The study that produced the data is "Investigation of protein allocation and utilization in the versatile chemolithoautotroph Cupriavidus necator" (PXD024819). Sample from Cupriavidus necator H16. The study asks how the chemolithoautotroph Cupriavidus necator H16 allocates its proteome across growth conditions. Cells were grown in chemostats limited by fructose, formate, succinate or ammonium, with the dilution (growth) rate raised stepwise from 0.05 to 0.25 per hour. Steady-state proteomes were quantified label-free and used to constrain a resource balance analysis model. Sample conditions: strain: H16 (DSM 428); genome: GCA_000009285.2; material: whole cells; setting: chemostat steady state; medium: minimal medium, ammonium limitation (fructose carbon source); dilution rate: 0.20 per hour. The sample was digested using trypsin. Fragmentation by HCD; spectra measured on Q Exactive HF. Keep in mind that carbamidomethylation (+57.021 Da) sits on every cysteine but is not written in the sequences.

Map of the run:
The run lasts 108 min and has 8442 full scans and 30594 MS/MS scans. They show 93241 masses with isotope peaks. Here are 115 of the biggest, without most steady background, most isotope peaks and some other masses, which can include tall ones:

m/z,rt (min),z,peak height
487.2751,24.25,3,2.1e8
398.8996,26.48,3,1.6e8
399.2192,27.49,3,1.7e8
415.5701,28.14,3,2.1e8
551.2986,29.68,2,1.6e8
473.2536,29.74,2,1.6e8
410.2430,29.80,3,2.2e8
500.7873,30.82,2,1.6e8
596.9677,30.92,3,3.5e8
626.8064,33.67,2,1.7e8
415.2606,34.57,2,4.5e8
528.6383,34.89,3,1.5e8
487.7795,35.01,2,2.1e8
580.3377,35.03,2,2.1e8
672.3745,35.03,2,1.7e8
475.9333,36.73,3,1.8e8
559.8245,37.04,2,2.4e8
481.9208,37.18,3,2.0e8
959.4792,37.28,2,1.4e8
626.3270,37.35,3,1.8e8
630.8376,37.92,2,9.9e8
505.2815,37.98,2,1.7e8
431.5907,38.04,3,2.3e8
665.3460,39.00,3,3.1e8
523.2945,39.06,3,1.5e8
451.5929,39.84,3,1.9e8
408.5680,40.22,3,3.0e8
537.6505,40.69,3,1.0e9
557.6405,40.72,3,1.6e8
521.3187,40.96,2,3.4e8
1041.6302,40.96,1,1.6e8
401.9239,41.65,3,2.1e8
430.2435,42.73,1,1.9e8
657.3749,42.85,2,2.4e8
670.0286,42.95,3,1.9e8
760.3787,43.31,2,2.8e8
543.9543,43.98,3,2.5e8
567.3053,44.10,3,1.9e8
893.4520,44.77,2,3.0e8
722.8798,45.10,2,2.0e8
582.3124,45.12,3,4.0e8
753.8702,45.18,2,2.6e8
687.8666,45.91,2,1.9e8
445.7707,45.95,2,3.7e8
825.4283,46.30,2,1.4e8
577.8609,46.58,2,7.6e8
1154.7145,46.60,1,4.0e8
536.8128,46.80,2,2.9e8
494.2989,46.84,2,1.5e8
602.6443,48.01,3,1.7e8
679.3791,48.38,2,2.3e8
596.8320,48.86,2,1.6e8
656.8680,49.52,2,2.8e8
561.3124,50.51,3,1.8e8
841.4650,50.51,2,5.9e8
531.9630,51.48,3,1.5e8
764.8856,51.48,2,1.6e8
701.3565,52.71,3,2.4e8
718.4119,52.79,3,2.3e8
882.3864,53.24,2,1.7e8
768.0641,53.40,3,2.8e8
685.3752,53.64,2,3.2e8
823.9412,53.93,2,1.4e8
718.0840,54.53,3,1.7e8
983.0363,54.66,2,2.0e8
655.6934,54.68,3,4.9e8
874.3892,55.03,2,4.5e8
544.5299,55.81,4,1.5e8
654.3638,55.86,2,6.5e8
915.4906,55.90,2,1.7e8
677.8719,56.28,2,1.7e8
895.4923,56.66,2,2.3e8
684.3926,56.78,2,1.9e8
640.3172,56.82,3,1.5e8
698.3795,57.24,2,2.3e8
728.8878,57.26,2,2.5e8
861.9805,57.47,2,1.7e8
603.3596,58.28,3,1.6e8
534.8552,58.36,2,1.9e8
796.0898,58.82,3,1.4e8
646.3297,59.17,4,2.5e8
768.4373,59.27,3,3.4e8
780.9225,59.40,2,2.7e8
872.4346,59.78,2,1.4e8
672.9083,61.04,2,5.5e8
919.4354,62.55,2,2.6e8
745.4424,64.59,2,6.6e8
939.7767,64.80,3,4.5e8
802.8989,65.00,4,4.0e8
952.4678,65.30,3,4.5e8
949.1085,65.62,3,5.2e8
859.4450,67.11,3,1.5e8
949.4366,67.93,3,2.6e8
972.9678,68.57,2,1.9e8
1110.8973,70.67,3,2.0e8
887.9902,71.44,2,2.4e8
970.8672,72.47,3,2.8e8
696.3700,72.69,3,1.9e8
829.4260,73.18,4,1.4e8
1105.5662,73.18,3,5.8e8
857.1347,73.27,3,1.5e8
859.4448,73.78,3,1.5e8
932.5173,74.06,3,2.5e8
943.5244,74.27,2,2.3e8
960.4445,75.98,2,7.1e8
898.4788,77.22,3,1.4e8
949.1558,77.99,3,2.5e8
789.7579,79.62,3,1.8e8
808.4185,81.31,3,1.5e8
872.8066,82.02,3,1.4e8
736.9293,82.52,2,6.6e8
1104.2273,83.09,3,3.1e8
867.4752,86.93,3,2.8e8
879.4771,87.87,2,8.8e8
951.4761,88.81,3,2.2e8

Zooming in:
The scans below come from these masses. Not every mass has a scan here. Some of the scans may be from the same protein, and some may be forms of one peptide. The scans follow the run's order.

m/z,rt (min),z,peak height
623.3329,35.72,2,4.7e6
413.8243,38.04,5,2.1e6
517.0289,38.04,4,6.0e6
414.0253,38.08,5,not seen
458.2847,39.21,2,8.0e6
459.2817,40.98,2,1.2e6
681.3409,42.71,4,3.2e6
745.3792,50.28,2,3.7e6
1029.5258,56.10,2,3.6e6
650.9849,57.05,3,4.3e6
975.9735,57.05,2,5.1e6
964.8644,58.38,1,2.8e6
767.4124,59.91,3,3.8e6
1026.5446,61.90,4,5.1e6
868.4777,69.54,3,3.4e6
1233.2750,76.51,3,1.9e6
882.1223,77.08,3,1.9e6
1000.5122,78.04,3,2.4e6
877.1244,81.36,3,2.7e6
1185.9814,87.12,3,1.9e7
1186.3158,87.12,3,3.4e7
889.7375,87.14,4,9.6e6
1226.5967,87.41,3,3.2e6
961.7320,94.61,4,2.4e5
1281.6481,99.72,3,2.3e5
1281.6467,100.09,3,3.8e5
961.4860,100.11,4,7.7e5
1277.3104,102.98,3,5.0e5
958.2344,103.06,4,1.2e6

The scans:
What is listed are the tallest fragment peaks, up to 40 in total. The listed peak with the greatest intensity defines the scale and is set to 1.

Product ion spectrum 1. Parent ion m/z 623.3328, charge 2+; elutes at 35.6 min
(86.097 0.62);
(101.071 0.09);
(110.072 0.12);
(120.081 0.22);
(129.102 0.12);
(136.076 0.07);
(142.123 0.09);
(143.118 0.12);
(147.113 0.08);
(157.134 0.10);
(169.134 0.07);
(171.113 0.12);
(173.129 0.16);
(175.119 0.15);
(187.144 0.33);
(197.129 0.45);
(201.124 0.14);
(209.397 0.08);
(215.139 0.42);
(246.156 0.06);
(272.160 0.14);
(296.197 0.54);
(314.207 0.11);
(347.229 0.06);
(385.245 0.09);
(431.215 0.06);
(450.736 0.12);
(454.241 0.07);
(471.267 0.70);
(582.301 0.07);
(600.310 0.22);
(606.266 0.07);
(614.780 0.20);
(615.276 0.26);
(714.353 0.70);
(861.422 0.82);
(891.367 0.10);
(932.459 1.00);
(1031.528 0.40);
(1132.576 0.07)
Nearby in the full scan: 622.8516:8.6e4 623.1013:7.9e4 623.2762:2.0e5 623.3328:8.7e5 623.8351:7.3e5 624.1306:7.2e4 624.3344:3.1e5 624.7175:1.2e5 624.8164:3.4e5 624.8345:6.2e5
Putative peptide: LTVAFNEPQAR (99%)
Interpreted peaks:
86.097	imm L/I
101.071	imm Q
120.081	imm F
143.118	int(VA-CO)
171.113	int(VA)
173.129	int(TV-CO)
175.119	y_1
187.144	a_2
197.129	b_2-H2O
201.124	int(TV)
215.139	b_2
246.156	y_2
272.160	int(TVA)
296.197	b_3-H2O
314.207	b_3
385.245	b_4
431.215	y_7++
454.241	y_4-NH3
471.267	y_4
582.301	y_5-H2O
600.310	y_5
714.353	y_6
861.422	y_7
932.459	y_8
1031.528	y_9
1132.576	y_10

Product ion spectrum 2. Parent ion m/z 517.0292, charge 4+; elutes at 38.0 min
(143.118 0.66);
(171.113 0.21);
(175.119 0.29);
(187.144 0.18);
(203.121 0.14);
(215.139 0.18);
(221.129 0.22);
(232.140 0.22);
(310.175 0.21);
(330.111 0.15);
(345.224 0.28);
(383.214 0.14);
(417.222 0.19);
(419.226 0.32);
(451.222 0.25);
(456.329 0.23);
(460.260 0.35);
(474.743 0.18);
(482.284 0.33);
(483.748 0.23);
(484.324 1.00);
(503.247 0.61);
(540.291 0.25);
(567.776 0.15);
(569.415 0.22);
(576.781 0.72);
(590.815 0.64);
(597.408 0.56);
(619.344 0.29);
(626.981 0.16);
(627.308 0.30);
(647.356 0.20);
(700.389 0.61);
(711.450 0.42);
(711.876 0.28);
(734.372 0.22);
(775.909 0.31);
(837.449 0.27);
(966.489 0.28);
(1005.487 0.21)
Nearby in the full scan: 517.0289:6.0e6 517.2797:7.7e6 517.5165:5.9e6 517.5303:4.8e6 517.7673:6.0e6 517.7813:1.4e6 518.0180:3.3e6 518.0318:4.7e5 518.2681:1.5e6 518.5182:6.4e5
Putative peptide: RLTLINTTFGDVDHHLGR (99%)
Interpreted peaks:
175.119	y_1
187.144	int(LT-CO)
215.139	int(LT)
232.140	y_2
310.175	y_5++
345.224	y_3
417.222	y_7++
456.329	a_4
482.284	y_4
484.324	b_4
503.247	y_9++
567.776	y_10-H2O++
569.415	a_5
576.781	y_10++
597.408	b_5
619.344	y_5
627.308	y_11++
711.450	b_6
734.372	y_6
1005.487	y_9
Probably co-isolated: GLQAM(ox)GAEITIEHGFIHAR, charge 4, m/z 517.52; its peaks: b_2 171.113, y_3 383.214, y_6 700.389, y_7 837.449, y_8 966.489

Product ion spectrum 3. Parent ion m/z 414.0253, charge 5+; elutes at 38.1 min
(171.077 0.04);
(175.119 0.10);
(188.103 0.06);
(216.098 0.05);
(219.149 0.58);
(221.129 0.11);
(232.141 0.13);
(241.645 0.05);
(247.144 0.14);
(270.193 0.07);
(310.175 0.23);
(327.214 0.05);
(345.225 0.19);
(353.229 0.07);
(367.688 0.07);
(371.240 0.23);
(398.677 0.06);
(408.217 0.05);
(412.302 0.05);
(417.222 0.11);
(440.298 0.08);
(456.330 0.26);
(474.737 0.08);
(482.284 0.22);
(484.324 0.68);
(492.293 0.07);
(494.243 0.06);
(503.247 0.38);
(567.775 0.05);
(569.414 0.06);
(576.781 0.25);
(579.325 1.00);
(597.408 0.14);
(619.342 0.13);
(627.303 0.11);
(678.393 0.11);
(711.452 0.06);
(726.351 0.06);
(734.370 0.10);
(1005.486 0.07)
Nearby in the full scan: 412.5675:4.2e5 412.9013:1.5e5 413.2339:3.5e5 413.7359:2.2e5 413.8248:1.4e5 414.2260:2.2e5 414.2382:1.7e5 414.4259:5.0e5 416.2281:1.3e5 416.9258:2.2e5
Putative peptide: RLTLINTTFGDVDHHLGR isolated at M+1 (99%)
Interpreted peaks:
175.119	y_1
188.103	int(NT-CO)
216.098	int(NT)
232.141	y_2
241.645	y_4++
270.193	b_2
310.175	y_5++
327.214	y_3-H2O
345.225	y_3
353.229	b_3-H2O
367.688	y_6++
371.240	b_3
408.217	y_7-H2O++
417.222	y_7++
456.330	a_4
474.737	y_8++
482.284	y_4
484.324	b_4
494.243	y_9-H2O++
503.247	y_9++
567.775	y_10-H2O++
569.414	a_5
576.781	y_10++
597.408	b_5
619.342	y_5
627.303	y_11++
711.452	b_6
734.370	y_6
1005.486	y_9

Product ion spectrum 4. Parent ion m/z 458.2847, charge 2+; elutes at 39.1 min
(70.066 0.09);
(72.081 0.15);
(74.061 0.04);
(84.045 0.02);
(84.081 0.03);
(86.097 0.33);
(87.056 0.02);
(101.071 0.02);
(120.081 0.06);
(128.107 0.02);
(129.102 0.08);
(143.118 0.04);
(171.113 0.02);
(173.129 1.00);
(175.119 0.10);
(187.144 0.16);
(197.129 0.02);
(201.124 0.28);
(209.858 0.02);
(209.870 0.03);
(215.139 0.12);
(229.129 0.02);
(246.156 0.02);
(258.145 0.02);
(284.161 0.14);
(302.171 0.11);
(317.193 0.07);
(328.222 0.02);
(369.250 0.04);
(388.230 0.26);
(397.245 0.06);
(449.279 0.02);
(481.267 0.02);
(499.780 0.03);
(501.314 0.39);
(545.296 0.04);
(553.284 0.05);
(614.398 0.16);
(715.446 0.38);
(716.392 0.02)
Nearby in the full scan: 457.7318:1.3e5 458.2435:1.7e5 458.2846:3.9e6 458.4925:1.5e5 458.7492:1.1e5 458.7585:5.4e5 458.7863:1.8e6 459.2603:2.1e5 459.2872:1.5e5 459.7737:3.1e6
Putative peptide: SITLLAAAR (99%)
Interpreted peaks:
74.061	imm T
86.097	imm L/I
173.129	a_2
175.119	y_1
187.144	int(IT-CO)
197.129	int(IT-H2O)
201.124	b_2
215.139	int(IT)
229.129	y_2-NH3
246.156	y_2
284.161	b_3-H2O
302.171	b_3
317.193	y_3
328.222	int(ITL)
369.250	int(LLAA)
388.230	y_4
397.245	b_4-H2O
449.279	p-H2O++
501.314	y_5
614.398	y_6
715.446	y_7

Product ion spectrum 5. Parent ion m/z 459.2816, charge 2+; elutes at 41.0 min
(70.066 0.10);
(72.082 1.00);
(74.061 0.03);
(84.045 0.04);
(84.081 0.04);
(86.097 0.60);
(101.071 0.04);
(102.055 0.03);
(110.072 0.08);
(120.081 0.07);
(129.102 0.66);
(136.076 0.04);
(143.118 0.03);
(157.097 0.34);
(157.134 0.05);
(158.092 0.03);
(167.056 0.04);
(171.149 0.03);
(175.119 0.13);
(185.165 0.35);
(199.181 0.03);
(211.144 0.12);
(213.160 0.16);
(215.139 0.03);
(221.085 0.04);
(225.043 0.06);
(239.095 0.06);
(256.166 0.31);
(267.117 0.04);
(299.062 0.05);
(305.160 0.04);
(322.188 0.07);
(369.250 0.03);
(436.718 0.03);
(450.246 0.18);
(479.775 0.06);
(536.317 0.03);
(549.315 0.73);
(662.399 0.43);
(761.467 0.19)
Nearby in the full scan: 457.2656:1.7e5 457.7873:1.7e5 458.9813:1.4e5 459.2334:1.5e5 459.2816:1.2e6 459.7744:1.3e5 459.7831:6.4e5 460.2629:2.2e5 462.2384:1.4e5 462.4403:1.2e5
Putative peptide: GVVIVQFR (99%)
Interpreted peaks:
72.082	imm V
84.045	imm Q-NH3
86.097	imm L/I
101.071	imm Q
120.081	imm F
129.102	a_2
157.097	b_2
158.092	y_1-NH3
175.119	y_1
185.165	int(VI-CO)
213.160	int(VI)
256.166	b_3
305.160	y_2-NH3
322.188	y_2
369.250	b_4
450.246	y_3
549.315	y_4
662.399	y_5
761.467	y_6

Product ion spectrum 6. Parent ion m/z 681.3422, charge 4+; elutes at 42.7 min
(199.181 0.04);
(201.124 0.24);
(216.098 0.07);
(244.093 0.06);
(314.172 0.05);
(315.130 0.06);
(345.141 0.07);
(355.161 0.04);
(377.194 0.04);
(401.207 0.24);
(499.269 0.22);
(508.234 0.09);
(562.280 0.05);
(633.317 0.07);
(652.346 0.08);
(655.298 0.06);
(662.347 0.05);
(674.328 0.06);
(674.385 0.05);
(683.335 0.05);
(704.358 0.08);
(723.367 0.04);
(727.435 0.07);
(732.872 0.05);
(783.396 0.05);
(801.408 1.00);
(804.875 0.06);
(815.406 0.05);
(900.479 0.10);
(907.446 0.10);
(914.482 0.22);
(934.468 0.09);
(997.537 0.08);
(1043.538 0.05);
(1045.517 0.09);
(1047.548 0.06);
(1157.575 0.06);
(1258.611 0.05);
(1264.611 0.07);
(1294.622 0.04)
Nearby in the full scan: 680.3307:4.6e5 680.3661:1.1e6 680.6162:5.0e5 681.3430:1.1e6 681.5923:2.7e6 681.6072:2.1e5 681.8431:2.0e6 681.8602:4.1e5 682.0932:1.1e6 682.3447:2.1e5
Putative peptide: TVGQEAVQIHGGMGVTNELPAAHMFK (90%)
Interpreted peaks:
201.124	b_2
216.098	int(TN)
244.093	int(NE)
315.130	int(GQE)
345.141	int(TNE)
377.194	int(PAAH)
401.207	y_7++
508.234	int(PAAHM)
562.280	y_4
633.317	y_5
655.298	int(PAAHMF)
674.328	b_14-H2O++
683.335	b_14++
704.358	y_6
732.872	b_15++
783.396	b_16++
801.408	y_7
914.482	y_8
1043.538	y_9
1045.517	b_21++
1157.575	y_10
1258.611	y_11

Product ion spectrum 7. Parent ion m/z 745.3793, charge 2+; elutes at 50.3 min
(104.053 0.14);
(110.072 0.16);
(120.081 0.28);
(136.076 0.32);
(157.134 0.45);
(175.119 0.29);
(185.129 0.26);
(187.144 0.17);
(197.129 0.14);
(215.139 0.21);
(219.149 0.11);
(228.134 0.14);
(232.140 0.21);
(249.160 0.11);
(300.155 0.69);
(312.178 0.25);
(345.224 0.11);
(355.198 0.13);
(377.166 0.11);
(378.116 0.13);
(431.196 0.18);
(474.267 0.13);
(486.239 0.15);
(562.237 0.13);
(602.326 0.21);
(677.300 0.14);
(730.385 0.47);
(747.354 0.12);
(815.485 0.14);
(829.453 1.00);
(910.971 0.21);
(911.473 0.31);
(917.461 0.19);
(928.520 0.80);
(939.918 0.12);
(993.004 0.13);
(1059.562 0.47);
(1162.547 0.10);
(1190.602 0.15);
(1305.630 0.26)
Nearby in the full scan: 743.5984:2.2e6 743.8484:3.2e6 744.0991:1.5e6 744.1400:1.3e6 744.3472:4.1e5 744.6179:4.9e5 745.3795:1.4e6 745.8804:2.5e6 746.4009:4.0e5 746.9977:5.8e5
Putative peptide: ALDMMVVQQELGR (99%)
Interpreted peaks:
104.053	imm M
157.134	a_2
175.119	y_1
185.129	b_2
228.134	int(VQ)
232.140	y_2
300.155	b_3
345.224	y_3
378.116	int(DMM)
431.196	b_4
474.267	y_4
562.237	b_5
602.326	y_5
730.385	y_6
829.453	y_7
928.520	y_8
1059.562	y_9
1190.602	y_10
1305.630	y_11

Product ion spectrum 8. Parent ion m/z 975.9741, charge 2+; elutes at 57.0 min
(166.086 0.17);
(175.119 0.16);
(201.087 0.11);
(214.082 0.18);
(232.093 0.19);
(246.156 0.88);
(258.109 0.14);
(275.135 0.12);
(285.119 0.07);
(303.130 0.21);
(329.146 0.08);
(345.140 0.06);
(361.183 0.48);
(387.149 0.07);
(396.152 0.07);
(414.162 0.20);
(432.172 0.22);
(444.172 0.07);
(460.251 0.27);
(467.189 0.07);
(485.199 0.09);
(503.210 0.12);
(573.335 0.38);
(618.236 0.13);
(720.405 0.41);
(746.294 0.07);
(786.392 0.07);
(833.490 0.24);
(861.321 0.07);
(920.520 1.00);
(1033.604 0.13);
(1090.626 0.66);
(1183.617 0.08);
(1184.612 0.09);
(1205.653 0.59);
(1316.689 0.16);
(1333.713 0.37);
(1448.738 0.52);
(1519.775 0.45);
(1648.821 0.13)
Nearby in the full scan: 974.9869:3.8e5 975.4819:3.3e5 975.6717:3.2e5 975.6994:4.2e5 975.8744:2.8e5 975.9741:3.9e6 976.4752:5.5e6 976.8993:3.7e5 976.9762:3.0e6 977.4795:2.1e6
Putative peptide: SSGAEADQDGISLFLVDAR (99%)
Interpreted peaks:
175.119	y_1
201.087	int(AE)
214.082	b_3-H2O
232.093	b_3
246.156	y_2
258.109	int(GAE)
275.135	a_4
285.119	b_4-H2O
303.130	b_4
329.146	int(GAEA)
345.140	int(SGAE)
361.183	y_3
387.149	int(AEAD)
414.162	b_5-H2O
432.172	b_5
444.172	int(EADQ)
460.251	y_4
485.199	b_6-H2O
503.210	b_6
573.335	y_5
618.236	b_7
720.405	y_6
746.294	b_8
833.490	y_7
861.321	b_9
920.520	y_8
1033.604	y_9
1090.626	y_10
1205.653	y_11
1316.689	y_12-NH3
1333.713	y_12
1448.738	y_13
1519.775	y_14
1648.821	y_15

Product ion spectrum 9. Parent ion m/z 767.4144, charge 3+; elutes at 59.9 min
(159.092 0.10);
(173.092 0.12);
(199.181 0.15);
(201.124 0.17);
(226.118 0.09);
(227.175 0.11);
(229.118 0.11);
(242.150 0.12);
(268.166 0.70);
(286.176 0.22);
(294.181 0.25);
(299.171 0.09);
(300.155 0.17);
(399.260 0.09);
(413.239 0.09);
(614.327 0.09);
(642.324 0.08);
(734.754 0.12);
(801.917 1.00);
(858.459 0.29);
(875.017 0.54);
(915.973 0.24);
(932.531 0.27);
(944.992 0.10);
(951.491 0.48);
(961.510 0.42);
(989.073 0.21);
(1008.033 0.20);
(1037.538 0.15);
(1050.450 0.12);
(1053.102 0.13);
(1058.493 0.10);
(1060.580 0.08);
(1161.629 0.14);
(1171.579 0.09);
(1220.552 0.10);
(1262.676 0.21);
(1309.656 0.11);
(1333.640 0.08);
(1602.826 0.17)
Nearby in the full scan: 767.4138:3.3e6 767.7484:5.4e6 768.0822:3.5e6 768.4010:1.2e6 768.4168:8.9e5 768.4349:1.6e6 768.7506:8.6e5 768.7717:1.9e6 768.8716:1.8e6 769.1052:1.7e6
Putative peptide: ATLLADLPGWTTVPDRDAIFK (99%)
Interpreted peaks:
159.092	imm W
173.092	b_2
199.181	int(LL-CO)
201.124	int(TV)
227.175	int(LL)
229.118	int(DL)
268.166	b_3-H2O
286.176	b_3
294.181	y_2
300.155	int(LAD)
399.260	b_4
413.239	int(LLAD)
642.324	int(PGWTTV)
801.917	y_14++
858.459	y_15++
915.973	y_16++
951.491	y_17++
961.510	y_8
1008.033	y_18++
1060.580	y_9
1161.629	y_10
1262.676	y_11
1602.826	y_14

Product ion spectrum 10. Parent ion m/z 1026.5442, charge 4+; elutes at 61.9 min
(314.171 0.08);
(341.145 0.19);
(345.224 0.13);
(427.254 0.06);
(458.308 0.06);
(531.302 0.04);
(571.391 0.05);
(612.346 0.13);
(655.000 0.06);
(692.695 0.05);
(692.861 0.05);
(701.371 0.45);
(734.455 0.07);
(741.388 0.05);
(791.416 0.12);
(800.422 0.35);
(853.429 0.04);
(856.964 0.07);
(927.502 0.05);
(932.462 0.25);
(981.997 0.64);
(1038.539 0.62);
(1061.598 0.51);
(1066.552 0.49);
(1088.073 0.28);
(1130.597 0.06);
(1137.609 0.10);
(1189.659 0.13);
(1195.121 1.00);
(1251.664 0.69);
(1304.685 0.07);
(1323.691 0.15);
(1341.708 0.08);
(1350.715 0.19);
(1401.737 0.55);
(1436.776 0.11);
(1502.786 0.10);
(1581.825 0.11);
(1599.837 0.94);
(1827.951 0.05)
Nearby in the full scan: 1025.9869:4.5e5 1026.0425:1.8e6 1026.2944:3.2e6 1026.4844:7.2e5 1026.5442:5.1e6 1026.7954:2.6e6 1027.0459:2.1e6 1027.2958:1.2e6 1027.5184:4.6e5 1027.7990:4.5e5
Putative peptide: AGLRVDEPIDPAREGETGVLVVDLPTPDQPTEYLLGLR isolated at M+2 (99%)
Interpreted peaks:
314.171	int(VVD)
341.145	int(PDQ)
345.224	y_3
427.254	int(LVVD)
458.308	y_4
531.302	y_9++
571.391	y_5
612.346	b_6
655.000	b_19+++
692.695	b_20+++
692.861	y_12-NH3++
701.371	y_12++
734.455	y_6
741.388	b_7
791.416	y_14-H2O++
800.422	y_14++
853.429	b_16++
856.964	y_15++
932.462	b_18++
981.997	b_19++
1038.539	b_20++
1061.598	y_9
1066.552	b_10
1088.073	b_21++
1137.609	b_22++
1189.659	y_10
1195.121	b_23++
1251.664	b_24++
1304.685	y_11
1341.708	b_26-H2O++
1350.715	b_26++
1401.737	y_12
1502.786	y_13
1581.825	y_14-H2O
1599.837	y_14
1827.951	y_16

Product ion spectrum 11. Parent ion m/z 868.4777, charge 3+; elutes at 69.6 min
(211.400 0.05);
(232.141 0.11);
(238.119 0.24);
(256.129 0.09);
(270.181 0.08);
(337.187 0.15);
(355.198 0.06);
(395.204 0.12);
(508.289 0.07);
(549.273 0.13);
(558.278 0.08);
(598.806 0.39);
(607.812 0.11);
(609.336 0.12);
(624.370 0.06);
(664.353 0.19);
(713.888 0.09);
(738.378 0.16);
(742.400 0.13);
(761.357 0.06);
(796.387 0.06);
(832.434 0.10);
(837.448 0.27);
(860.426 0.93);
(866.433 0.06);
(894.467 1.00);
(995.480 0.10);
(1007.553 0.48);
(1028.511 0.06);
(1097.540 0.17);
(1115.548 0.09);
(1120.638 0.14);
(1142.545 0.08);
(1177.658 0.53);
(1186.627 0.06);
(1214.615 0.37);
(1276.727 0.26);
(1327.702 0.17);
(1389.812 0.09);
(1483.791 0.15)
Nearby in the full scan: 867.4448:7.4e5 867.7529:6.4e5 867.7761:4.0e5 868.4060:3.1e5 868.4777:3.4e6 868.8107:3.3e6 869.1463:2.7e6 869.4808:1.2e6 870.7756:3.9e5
Putative peptide: RAEAEFGVPASVIVGIIGVETIYGR (99%)
Interpreted peaks:
232.141	y_2
238.119	int(PAS-H2O)
256.129	int(PAS)
270.181	int(IVG)
355.198	int(VPAS)
395.204	y_3
508.289	y_4
549.273	b_11-H2O++
558.278	b_11++
598.806	b_12-H2O++
607.812	b_12++
609.336	y_5
664.353	b_13++
713.888	b_14++
738.378	y_6
742.400	b_15++
761.357	b_7
832.434	a_8
837.448	y_7
860.426	b_8
894.467	y_8
1007.553	y_9
1028.511	b_10
1097.540	b_11-H2O
1115.548	b_11
1120.638	y_10
1177.658	y_11
1186.627	a_12
1214.615	b_12
1276.727	y_12
1327.702	b_13
1389.812	y_13
1483.791	b_15

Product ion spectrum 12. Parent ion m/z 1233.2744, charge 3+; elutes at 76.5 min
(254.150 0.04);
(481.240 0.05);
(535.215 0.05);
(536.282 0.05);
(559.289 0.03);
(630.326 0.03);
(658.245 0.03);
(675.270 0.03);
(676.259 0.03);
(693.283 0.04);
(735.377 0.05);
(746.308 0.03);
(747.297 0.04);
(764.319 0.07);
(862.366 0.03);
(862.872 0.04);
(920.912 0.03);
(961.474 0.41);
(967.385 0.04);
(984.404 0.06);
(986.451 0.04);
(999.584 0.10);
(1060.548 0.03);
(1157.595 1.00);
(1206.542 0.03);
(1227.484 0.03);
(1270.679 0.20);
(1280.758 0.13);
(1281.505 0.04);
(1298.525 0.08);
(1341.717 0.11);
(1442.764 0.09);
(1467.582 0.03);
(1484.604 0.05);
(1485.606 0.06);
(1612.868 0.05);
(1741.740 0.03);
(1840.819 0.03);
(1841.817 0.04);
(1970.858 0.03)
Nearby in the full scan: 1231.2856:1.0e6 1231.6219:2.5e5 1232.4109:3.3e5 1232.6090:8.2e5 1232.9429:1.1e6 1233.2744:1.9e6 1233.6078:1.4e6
Putative peptide: QNYESAAGYGDAAWGSLVELGLTALPVPEAQGGFAGK isolated at M+3 (99%)
Interpreted peaks:
481.240	y_10++
535.215	b_4
536.282	y_6
675.270	b_6-H2O
676.259	b_6-NH3
693.283	b_6
735.377	y_8
746.308	b_7-H2O
747.297	b_7-NH3
764.319	b_7
961.474	y_10
967.385	b_9-NH3
984.404	b_9
1060.548	y_11
1157.595	y_12
1227.484	b_12
1270.679	y_13
1281.505	b_13-NH3
1298.525	b_13
1341.717	y_14
1442.764	y_15
1467.582	b_14-NH3
1484.604	b_14
1485.606	b_14 M+1
1612.868	y_17
1741.740	b_17
1840.819	b_18
1841.817	b_18 M+1

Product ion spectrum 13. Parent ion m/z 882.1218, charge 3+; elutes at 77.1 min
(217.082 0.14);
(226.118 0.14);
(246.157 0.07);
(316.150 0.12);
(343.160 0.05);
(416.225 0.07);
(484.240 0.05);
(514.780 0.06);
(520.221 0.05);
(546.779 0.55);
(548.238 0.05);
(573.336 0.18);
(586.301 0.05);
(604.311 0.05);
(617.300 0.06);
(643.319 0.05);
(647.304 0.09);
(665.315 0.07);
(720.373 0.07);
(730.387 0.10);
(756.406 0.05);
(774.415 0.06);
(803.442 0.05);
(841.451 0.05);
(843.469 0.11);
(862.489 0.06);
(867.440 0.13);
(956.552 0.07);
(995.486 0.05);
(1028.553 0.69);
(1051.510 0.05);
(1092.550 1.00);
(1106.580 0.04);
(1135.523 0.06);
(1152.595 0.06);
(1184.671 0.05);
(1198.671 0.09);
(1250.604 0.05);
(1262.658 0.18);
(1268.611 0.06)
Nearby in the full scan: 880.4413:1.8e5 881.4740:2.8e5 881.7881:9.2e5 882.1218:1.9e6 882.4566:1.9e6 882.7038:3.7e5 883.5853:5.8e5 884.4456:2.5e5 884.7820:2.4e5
Putative peptide: TDVYSVLGSFAGAIGIPQFM(ox)PTSLR isolated at M+1 (90%)
Interpreted peaks:
217.082	b_2
226.118	int(PQ)
316.150	b_3
514.780	y_9-CH4SO++
520.221	int(PQFM(ox))
546.779	y_9++
548.238	b_5-H2O
573.336	y_5
647.304	b_6-H2O
665.315	b_6
720.373	y_6
803.442	y_7-CH4SO
867.440	y_7
1028.553	y_9-CH4SO
1051.510	b_10-H2O
1092.550	y_9
1250.604	b_13-H2O
1262.658	y_11
1268.611	b_13

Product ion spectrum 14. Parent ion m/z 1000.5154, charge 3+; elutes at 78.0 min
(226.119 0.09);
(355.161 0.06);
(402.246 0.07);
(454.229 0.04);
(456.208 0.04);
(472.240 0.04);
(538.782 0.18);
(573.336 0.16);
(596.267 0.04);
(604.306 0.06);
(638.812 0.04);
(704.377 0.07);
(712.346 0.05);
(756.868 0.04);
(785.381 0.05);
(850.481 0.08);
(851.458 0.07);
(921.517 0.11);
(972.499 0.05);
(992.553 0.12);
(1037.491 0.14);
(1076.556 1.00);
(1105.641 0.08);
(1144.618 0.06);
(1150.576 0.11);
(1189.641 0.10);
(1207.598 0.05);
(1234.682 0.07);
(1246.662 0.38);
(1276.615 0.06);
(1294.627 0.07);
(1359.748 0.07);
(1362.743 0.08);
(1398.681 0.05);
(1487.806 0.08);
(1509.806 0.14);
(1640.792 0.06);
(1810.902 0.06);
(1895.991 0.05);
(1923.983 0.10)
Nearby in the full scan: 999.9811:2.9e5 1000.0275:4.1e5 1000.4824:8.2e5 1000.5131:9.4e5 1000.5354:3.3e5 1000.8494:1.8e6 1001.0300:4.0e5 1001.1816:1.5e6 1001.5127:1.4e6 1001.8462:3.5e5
Putative peptide: DTRTDVYSVLGSFAGAIGIPQFMPTSLR (90%)
Interpreted peaks:
226.119	int(PQ)
538.782	y_9++
573.336	y_5
604.306	b_11++
638.812	b_12-H2O++
704.377	y_6
712.346	b_13-H2O++
756.868	b_14++
785.381	b_15++
1037.491	b_9
1076.556	y_9
1150.576	b_10
1189.641	y_10
1207.598	b_11
1246.662	y_11
1276.615	b_12-H2O
1294.627	b_12
1359.748	y_12
1487.806	y_14
1640.792	b_16
1810.902	b_18
1895.991	a_19
1923.983	b_19
Probably co-isolated: TTSTVFQELAASIQAYLR, charge 2, m/z 1000.03; its peaks: y_7 850.481, y_8 921.517, y_9 992.553, y_10 1105.641, y_11 1234.682, y_12 1362.743, y_13 1509.806

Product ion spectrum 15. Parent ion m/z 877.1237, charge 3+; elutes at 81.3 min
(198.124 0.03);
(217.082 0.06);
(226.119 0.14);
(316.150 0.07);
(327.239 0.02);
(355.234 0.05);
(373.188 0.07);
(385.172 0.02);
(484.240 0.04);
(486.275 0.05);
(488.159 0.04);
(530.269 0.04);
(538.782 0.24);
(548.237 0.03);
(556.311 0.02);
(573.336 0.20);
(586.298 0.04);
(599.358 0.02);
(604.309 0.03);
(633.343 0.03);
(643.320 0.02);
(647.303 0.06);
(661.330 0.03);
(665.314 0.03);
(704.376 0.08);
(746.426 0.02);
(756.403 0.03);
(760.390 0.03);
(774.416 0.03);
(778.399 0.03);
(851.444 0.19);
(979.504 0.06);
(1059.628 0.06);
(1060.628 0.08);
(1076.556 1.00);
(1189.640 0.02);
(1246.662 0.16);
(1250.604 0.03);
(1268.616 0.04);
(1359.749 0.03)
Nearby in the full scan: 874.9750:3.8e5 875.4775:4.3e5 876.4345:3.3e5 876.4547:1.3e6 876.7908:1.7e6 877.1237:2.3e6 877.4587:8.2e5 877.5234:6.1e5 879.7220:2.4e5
Putative peptide: TDVYSVLGSFAGAIGIPQFMPTSLR isolated at M+2 (99%)
Interpreted peaks:
198.124	int(PQ-CO)
217.082	b_2
226.119	int(PQ)
316.150	b_3
355.234	int(AIGI)
373.188	int(PQF)
486.275	int(IPQF)
530.269	y_9-NH3++
538.782	y_9++
548.237	b_5-H2O
556.311	y_5-NH3
573.336	y_5
647.303	b_6-H2O
665.314	b_6
704.376	y_6
760.390	b_7-H2O
778.399	b_7
851.444	y_7
979.504	y_8
1076.556	y_9
1189.640	y_10
1246.662	y_11
1250.604	b_13-H2O
1268.616	b_13
1359.749	y_12

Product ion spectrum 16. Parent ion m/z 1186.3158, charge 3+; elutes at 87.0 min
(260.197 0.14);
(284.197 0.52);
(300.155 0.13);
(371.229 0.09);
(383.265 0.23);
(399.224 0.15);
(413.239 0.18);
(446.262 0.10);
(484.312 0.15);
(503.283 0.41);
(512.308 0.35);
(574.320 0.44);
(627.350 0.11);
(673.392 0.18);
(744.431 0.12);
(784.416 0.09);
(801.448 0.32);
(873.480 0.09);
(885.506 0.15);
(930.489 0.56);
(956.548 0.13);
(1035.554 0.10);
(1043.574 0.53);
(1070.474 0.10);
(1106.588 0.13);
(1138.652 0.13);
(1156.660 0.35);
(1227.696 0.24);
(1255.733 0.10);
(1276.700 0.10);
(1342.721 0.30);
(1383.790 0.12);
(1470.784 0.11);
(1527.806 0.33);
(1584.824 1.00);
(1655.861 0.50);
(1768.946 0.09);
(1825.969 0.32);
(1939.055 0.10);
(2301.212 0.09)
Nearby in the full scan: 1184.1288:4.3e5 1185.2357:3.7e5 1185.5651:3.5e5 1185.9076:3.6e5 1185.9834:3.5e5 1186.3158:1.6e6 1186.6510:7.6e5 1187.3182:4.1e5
Putative peptide: GLIVEPYLATVVGAYALGLAGGQDALLEQVAGGELK isolated at M+1 (99%)
Interpreted peaks:
260.197	y_2
284.197	b_3
300.155	int(DAL)
371.229	y_3-H2O
383.265	b_4
413.239	int(DALL)
446.262	y_4
484.312	a_5
503.283	y_5
512.308	b_5
574.320	y_6
673.392	y_7
784.416	y_8-NH3
801.448	y_8
885.506	b_8
930.489	y_9
956.548	b_9
1043.574	y_10
1138.652	b_11-H2O
1156.660	b_11
1227.696	y_12
1255.733	b_12
1342.721	y_13
1383.790	b_14
1470.784	y_14
1527.806	y_15
1584.824	y_16
1655.861	y_17
1768.946	y_18
1825.969	y_19
1939.055	y_20
2301.212	y_24

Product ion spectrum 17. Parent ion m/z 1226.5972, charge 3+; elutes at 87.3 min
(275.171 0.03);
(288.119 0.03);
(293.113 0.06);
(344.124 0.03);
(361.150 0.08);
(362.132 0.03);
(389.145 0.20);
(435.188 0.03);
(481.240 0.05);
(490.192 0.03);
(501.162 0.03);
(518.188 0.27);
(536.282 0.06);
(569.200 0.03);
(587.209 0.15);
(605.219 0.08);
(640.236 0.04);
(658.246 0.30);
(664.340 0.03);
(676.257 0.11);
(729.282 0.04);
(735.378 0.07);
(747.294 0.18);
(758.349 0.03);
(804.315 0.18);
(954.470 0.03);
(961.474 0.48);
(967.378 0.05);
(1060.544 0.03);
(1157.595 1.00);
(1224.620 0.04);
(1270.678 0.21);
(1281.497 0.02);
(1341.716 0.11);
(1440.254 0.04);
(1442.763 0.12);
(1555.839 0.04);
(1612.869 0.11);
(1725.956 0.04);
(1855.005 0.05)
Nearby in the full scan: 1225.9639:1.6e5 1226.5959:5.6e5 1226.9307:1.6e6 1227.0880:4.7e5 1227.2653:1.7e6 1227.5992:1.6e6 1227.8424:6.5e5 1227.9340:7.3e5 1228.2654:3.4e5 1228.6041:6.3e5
Putative peptide: (pyro)-QNYESAAGYGDAAWGSLVELGLTALPVPEAQGGFAGK (99%)
Interpreted peaks:
275.171	y_3
288.119	int(ESA)
293.113	int(YE)
361.150	a_3
389.145	b_3
481.240	y_10++
490.192	a_4
501.162	b_4-NH3
518.188	b_4
536.282	y_6
587.209	b_5-H2O
605.219	b_5
658.246	b_6-H2O
664.340	y_7
676.257	b_6
729.282	b_7-H2O
735.378	y_8
747.294	b_7
804.315	b_8
961.474	y_10
967.378	b_9
1060.544	y_11
1157.595	y_12
1270.678	y_13
1281.497	b_13
1341.716	y_14
1442.763	y_15
1555.839	y_16
1612.869	y_17
1725.956	y_18
1855.005	y_19

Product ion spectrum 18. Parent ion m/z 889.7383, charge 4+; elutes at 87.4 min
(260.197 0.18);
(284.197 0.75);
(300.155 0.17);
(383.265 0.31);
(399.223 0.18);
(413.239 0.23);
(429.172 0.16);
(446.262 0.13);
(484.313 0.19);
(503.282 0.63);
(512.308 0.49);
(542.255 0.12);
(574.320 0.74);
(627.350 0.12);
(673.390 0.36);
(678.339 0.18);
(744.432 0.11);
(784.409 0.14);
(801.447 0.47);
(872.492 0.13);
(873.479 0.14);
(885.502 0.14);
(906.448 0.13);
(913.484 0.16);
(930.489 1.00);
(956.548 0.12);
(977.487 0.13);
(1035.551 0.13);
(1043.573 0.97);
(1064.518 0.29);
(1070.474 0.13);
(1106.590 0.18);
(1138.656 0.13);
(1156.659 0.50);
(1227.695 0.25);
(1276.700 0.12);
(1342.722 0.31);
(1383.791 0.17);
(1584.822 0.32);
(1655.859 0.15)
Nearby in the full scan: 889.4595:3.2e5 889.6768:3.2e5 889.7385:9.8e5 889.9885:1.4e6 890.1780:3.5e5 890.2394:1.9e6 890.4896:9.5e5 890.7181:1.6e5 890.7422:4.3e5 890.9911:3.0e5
Putative peptide: GLIVEPYLATVVGAYALGLAGGQDALLEQVAGGELK (99%)
Interpreted peaks:
260.197	y_2
284.197	b_3
300.155	int(DAL)
383.265	b_4
413.239	int(DALL)
446.262	y_4
484.313	a_5
503.282	y_5
512.308	b_5
574.320	y_6
673.390	y_7
801.447	y_8
885.502	b_8
913.484	y_19++
930.489	y_9
956.548	b_9
1043.573	y_10
1138.656	b_11-H2O
1156.659	b_11
1227.695	y_12
1342.722	y_13
1383.791	b_14
1584.822	y_16
1655.859	y_17

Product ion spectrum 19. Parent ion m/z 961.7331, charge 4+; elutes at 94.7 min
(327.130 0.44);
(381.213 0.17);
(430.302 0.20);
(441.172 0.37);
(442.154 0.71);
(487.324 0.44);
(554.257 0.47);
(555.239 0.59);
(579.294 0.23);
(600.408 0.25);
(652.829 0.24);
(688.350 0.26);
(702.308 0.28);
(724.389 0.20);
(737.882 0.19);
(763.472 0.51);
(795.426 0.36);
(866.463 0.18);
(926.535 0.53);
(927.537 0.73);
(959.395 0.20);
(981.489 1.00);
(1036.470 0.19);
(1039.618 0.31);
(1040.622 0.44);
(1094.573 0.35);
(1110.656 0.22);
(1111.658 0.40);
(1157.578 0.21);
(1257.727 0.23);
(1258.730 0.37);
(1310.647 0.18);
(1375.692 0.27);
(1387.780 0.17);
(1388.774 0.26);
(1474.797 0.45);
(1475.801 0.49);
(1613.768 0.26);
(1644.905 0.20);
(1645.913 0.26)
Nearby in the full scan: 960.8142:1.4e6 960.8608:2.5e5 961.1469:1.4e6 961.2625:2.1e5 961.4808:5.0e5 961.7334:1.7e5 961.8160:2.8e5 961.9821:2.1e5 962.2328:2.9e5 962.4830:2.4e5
Putative peptide: AFPVIEQVADYAAVLLCAEAVGVM(ox)DTLN(deam)AATLEYAK (90%)
Interpreted peaks:
381.213	y_3
724.389	y_6
795.426	y_7
866.463	y_8
981.489	y_9
1094.573	y_10
1310.647	y_12
1375.692	b_13
1613.768	y_15

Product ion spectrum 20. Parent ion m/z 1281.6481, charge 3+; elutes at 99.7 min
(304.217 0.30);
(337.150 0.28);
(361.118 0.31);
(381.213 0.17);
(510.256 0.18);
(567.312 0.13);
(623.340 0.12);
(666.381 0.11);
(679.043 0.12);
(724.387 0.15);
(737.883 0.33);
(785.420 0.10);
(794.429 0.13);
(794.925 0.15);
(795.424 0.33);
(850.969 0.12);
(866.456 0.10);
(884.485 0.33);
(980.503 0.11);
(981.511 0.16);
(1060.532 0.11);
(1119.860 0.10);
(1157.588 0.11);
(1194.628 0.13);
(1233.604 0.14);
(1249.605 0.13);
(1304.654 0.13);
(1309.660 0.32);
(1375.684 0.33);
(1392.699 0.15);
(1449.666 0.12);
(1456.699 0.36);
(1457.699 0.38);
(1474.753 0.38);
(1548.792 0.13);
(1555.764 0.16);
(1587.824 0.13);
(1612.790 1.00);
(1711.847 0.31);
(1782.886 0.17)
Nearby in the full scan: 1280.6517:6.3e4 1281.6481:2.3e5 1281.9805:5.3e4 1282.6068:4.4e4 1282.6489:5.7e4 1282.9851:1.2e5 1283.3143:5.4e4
Against scan 19, the neutral mass is about 0.98 Da lighter. Recurring here: that scan's b_13, y_3, y_6, y_7 and y_8. Shifted by that mass: scan 19's y_9 to 980.503, y_12 to 1309.660, y_15 to 1612.790.
Putative peptide: AFPVIEQVADYAAVLLCAEAVGVM(ox)DTLNAATLEYAK (99%)
Interpreted peaks:
361.118	int(CAE)
381.213	y_3
510.256	y_4
567.312	int(PVIEQ)
623.340	y_5
666.381	int(PVIEQV)
724.387	y_6
785.420	b_7
795.424	y_7
866.456	y_8
884.485	b_8
980.503	y_9
1194.628	y_11
1233.604	b_11
1304.654	b_12
1309.660	y_12
1375.684	b_13
1392.699	y_13-CH4SO
1456.699	y_13
1457.699	y_13 M+1
1474.753	b_14
1548.792	y_15-CH4SO
1555.764	y_14
1587.824	b_15
1612.790	y_15
1711.847	y_16
1782.886	y_17

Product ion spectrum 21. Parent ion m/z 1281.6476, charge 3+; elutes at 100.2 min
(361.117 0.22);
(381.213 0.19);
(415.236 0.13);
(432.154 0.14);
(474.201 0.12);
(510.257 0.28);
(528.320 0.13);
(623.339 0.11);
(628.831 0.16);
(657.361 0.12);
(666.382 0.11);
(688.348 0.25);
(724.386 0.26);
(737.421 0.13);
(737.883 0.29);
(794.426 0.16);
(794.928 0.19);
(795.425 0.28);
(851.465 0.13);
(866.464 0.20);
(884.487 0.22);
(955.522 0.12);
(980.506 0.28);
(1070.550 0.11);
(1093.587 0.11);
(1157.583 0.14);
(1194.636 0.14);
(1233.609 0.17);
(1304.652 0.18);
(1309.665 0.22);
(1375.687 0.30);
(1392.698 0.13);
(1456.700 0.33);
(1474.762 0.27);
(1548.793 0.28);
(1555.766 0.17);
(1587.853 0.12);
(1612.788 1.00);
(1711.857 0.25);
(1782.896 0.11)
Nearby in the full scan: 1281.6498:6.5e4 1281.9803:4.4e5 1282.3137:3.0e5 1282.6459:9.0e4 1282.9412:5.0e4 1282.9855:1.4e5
Same precursor as scan 20 and at about the same time. Shared peaks include scan 20's y_9, y_11, y_12, y_13, y_14, y_15, y_16 and y_17.
Putative peptide: AFPVIEQVADYAAVLLCAEAVGVM(ox)DTLNAATLEYAK (99%)
Interpreted peaks:
361.117	int(CAE)
381.213	y_3
415.236	b_4
432.154	int(CAEA)
474.201	int(LCAE)
510.257	y_4
528.320	b_5
623.339	y_5
657.361	b_6
666.382	int(PVIEQV)
724.386	y_6
795.425	y_7
866.464	y_8
884.487	b_8
955.522	b_9
980.506	y_9
1070.550	b_10
1093.587	y_10
1194.636	y_11
1233.609	b_11
1304.652	b_12
1309.665	y_12
1375.687	b_13
1392.698	y_13-CH4SO
1456.700	y_13
1474.762	b_14
1548.793	y_15-CH4SO
1555.766	y_14
1587.853	b_15
1612.788	y_15
1711.857	y_16
1782.896	y_17

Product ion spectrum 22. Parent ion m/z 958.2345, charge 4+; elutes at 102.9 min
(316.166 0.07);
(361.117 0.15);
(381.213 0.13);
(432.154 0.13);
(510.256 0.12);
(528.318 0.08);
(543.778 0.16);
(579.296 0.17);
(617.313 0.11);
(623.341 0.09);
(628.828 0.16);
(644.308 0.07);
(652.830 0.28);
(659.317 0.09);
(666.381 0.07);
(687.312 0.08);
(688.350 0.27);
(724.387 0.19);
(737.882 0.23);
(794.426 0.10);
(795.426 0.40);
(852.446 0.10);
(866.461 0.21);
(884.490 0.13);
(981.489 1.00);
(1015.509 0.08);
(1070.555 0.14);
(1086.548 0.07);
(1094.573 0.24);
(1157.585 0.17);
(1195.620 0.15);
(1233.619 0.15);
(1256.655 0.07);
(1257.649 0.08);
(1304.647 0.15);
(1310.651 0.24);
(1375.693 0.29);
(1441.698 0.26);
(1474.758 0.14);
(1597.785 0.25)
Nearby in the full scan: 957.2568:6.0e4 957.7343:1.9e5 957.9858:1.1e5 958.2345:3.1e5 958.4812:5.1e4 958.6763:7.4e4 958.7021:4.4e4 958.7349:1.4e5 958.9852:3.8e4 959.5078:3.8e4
Putative peptide: AFPVIEQVADYAAVLLCAEAVGVMDTLN(deam)AATLEYAK isolated at M+2 (90%)
Interpreted peaks:
316.166	b_3
361.117	int(CAE)
381.213	y_3
432.154	int(CAEA)
510.256	y_4
528.318	b_5
623.341	y_5
666.381	int(PVIEQV)
724.387	y_6
795.426	y_7
866.461	y_8
884.490	b_8
981.489	y_9
1070.555	b_10
1094.573	y_10
1195.620	y_11
1233.619	b_11
1304.647	b_12
1310.651	y_12
1375.693	b_13
1441.698	y_13
1474.758	b_14
1597.785	y_15

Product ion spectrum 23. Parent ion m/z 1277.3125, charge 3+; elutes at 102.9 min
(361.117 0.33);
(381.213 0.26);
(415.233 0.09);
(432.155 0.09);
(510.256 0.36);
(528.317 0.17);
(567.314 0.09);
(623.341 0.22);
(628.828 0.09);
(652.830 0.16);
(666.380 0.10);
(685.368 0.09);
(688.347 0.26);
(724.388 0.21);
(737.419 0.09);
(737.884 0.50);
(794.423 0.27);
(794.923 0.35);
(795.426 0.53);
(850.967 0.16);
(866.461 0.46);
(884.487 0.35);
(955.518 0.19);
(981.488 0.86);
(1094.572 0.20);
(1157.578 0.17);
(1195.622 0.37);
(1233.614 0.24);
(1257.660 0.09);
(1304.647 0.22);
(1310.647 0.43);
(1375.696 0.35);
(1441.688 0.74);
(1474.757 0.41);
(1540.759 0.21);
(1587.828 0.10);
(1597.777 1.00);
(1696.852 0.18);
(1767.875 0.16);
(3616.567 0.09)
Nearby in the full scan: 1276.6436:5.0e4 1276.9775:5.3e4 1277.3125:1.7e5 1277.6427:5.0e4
Putative peptide: AFPVIEQVADYAAVLLCAEAVGVMDTLN(deam)AATLEYAK isolated at M+2 (90%)
Interpreted peaks:
361.117	int(CAE)
381.213	y_3
415.233	b_4
432.155	int(CAEA)
510.256	y_4
528.317	b_5
567.314	int(PVIEQ)
623.341	y_5
666.380	int(PVIEQV)
724.388	y_6
795.426	y_7
866.461	y_8
884.487	b_8
955.518	b_9
981.488	y_9
1094.572	y_10
1195.622	y_11
1233.614	b_11
1304.647	b_12
1310.647	y_12
1375.696	b_13
1441.688	y_13
1474.757	b_14
1540.759	y_14
1587.828	b_15
1597.777	y_15
1696.852	y_16
1767.875	y_17

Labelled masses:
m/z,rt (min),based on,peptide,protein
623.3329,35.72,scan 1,LTVAFNEPQAR,Acyl-CoA dehydrogenase (Q0KCR2)
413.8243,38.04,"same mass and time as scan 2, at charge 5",RLTLINTTFGDVDHHLGR,Acyl-CoA dehydrogenase (Q0KCR2)
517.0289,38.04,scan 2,RLTLINTTFGDVDHHLGR,Acyl-CoA dehydrogenase (Q0KCR2)
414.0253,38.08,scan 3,RLTLINTTFGDVDHHLGR isolated at M+1,Acyl-CoA dehydrogenase (Q0KCR2)
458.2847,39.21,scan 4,SITLLAAAR,Acyl-CoA dehydrogenase (Q0KCR2)
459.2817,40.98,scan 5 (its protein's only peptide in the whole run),GVVIVQFR,Copper resistance protein CopC (Q0KAW6) (rests on one peptide)
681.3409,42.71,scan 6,TVGQEAVQIHGGMGVTNELPAAHMFK,Acyl-CoA dehydrogenase (Q0KCR2)
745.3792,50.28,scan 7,ALDMMVVQQELGR,Acyl-CoA dehydrogenase (Q0KCR2)
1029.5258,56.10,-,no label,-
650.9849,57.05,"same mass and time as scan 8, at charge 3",SSGAEADQDGISLFLVDAR,Acyl-CoA dehydrogenase (Q0KCR2)
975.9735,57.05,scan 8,SSGAEADQDGISLFLVDAR,Acyl-CoA dehydrogenase (Q0KCR2)
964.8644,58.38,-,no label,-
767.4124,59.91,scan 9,ATLLADLPGWTTVPDRDAIFK,Putative pterin-4-alpha-carbinolamine dehydratase (A0AAE6DHW3)
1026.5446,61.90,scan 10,AGLRVDEPIDPAREGETGVLVVDLPTPDQPTEYLLGLR isolated at M+2,mltB
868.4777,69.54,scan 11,RAEAEFGVPASVIVGIIGVETIYGR,mltB
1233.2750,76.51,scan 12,QNYESAAGYGDAAWGSLVELGLTALPVPEAQGGFAGK isolated at M+3,Acyl-CoA dehydrogenase (Q0KCR2)
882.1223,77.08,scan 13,TDVYSVLGSFAGAIGIPQFM(ox)PTSLR isolated at M+1,mltB
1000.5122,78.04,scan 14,DTRTDVYSVLGSFAGAIGIPQFMPTSLR,mltB
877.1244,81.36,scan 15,TDVYSVLGSFAGAIGIPQFMPTSLR isolated at M+2,mltB
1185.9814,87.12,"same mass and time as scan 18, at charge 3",GLIVEPYLATVVGAYALGLAGGQDALLEQVAGGELK,Acyl-CoA dehydrogenase (Q0KCR2)
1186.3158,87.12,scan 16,GLIVEPYLATVVGAYALGLAGGQDALLEQVAGGELK isolated at M+1,Acyl-CoA dehydrogenase (Q0KCR2)
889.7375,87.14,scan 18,GLIVEPYLATVVGAYALGLAGGQDALLEQVAGGELK,Acyl-CoA dehydrogenase (Q0KCR2)
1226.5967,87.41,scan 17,(pyro)-QNYESAAGYGDAAWGSLVELGLTALPVPEAQGGFAGK,Acyl-CoA dehydrogenase (Q0KCR2)
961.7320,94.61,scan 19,AFPVIEQVADYAAVLLCAEAVGVM(ox)DTLN(deam)AATLEYAK,Acyl-CoA dehydrogenase (Q0KCR2)
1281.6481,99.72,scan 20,AFPVIEQVADYAAVLLCAEAVGVM(ox)DTLNAATLEYAK,Acyl-CoA dehydrogenase (Q0KCR2)
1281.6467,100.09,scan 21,AFPVIEQVADYAAVLLCAEAVGVM(ox)DTLNAATLEYAK,Acyl-CoA dehydrogenase (Q0KCR2)
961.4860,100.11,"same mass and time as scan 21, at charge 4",AFPVIEQVADYAAVLLCAEAVGVM(ox)DTLNAATLEYAK,Acyl-CoA dehydrogenase (Q0KCR2)
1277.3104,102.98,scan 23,AFPVIEQVADYAAVLLCAEAVGVMDTLN(deam)AATLEYAK isolated at M+2,Acyl-CoA dehydrogenase (Q0KCR2)
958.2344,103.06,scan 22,AFPVIEQVADYAAVLLCAEAVGVMDTLN(deam)AATLEYAK isolated at M+2,Acyl-CoA dehydrogenase (Q0KCR2)

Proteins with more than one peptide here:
- Scans 1, 2, 3, 4, 6, 7, 8, 12, 16, 17, 18, 19, 20, 21, 22 and 23: 9 peptides of Acyl-CoA dehydrogenase (H16_A1068, Q0KCR2). These scans cover residues 31-127, 164-182, 218-253, 284-292 and 318-361 of its 372 residues.
- Scans 10, 11, 13, 14 and 15: 4 peptides of Lytic murein transglycosylase B (mltB, Q0KDG6). These scans cover residues 132-156, 200-227 and 301-338 of its 368 residues.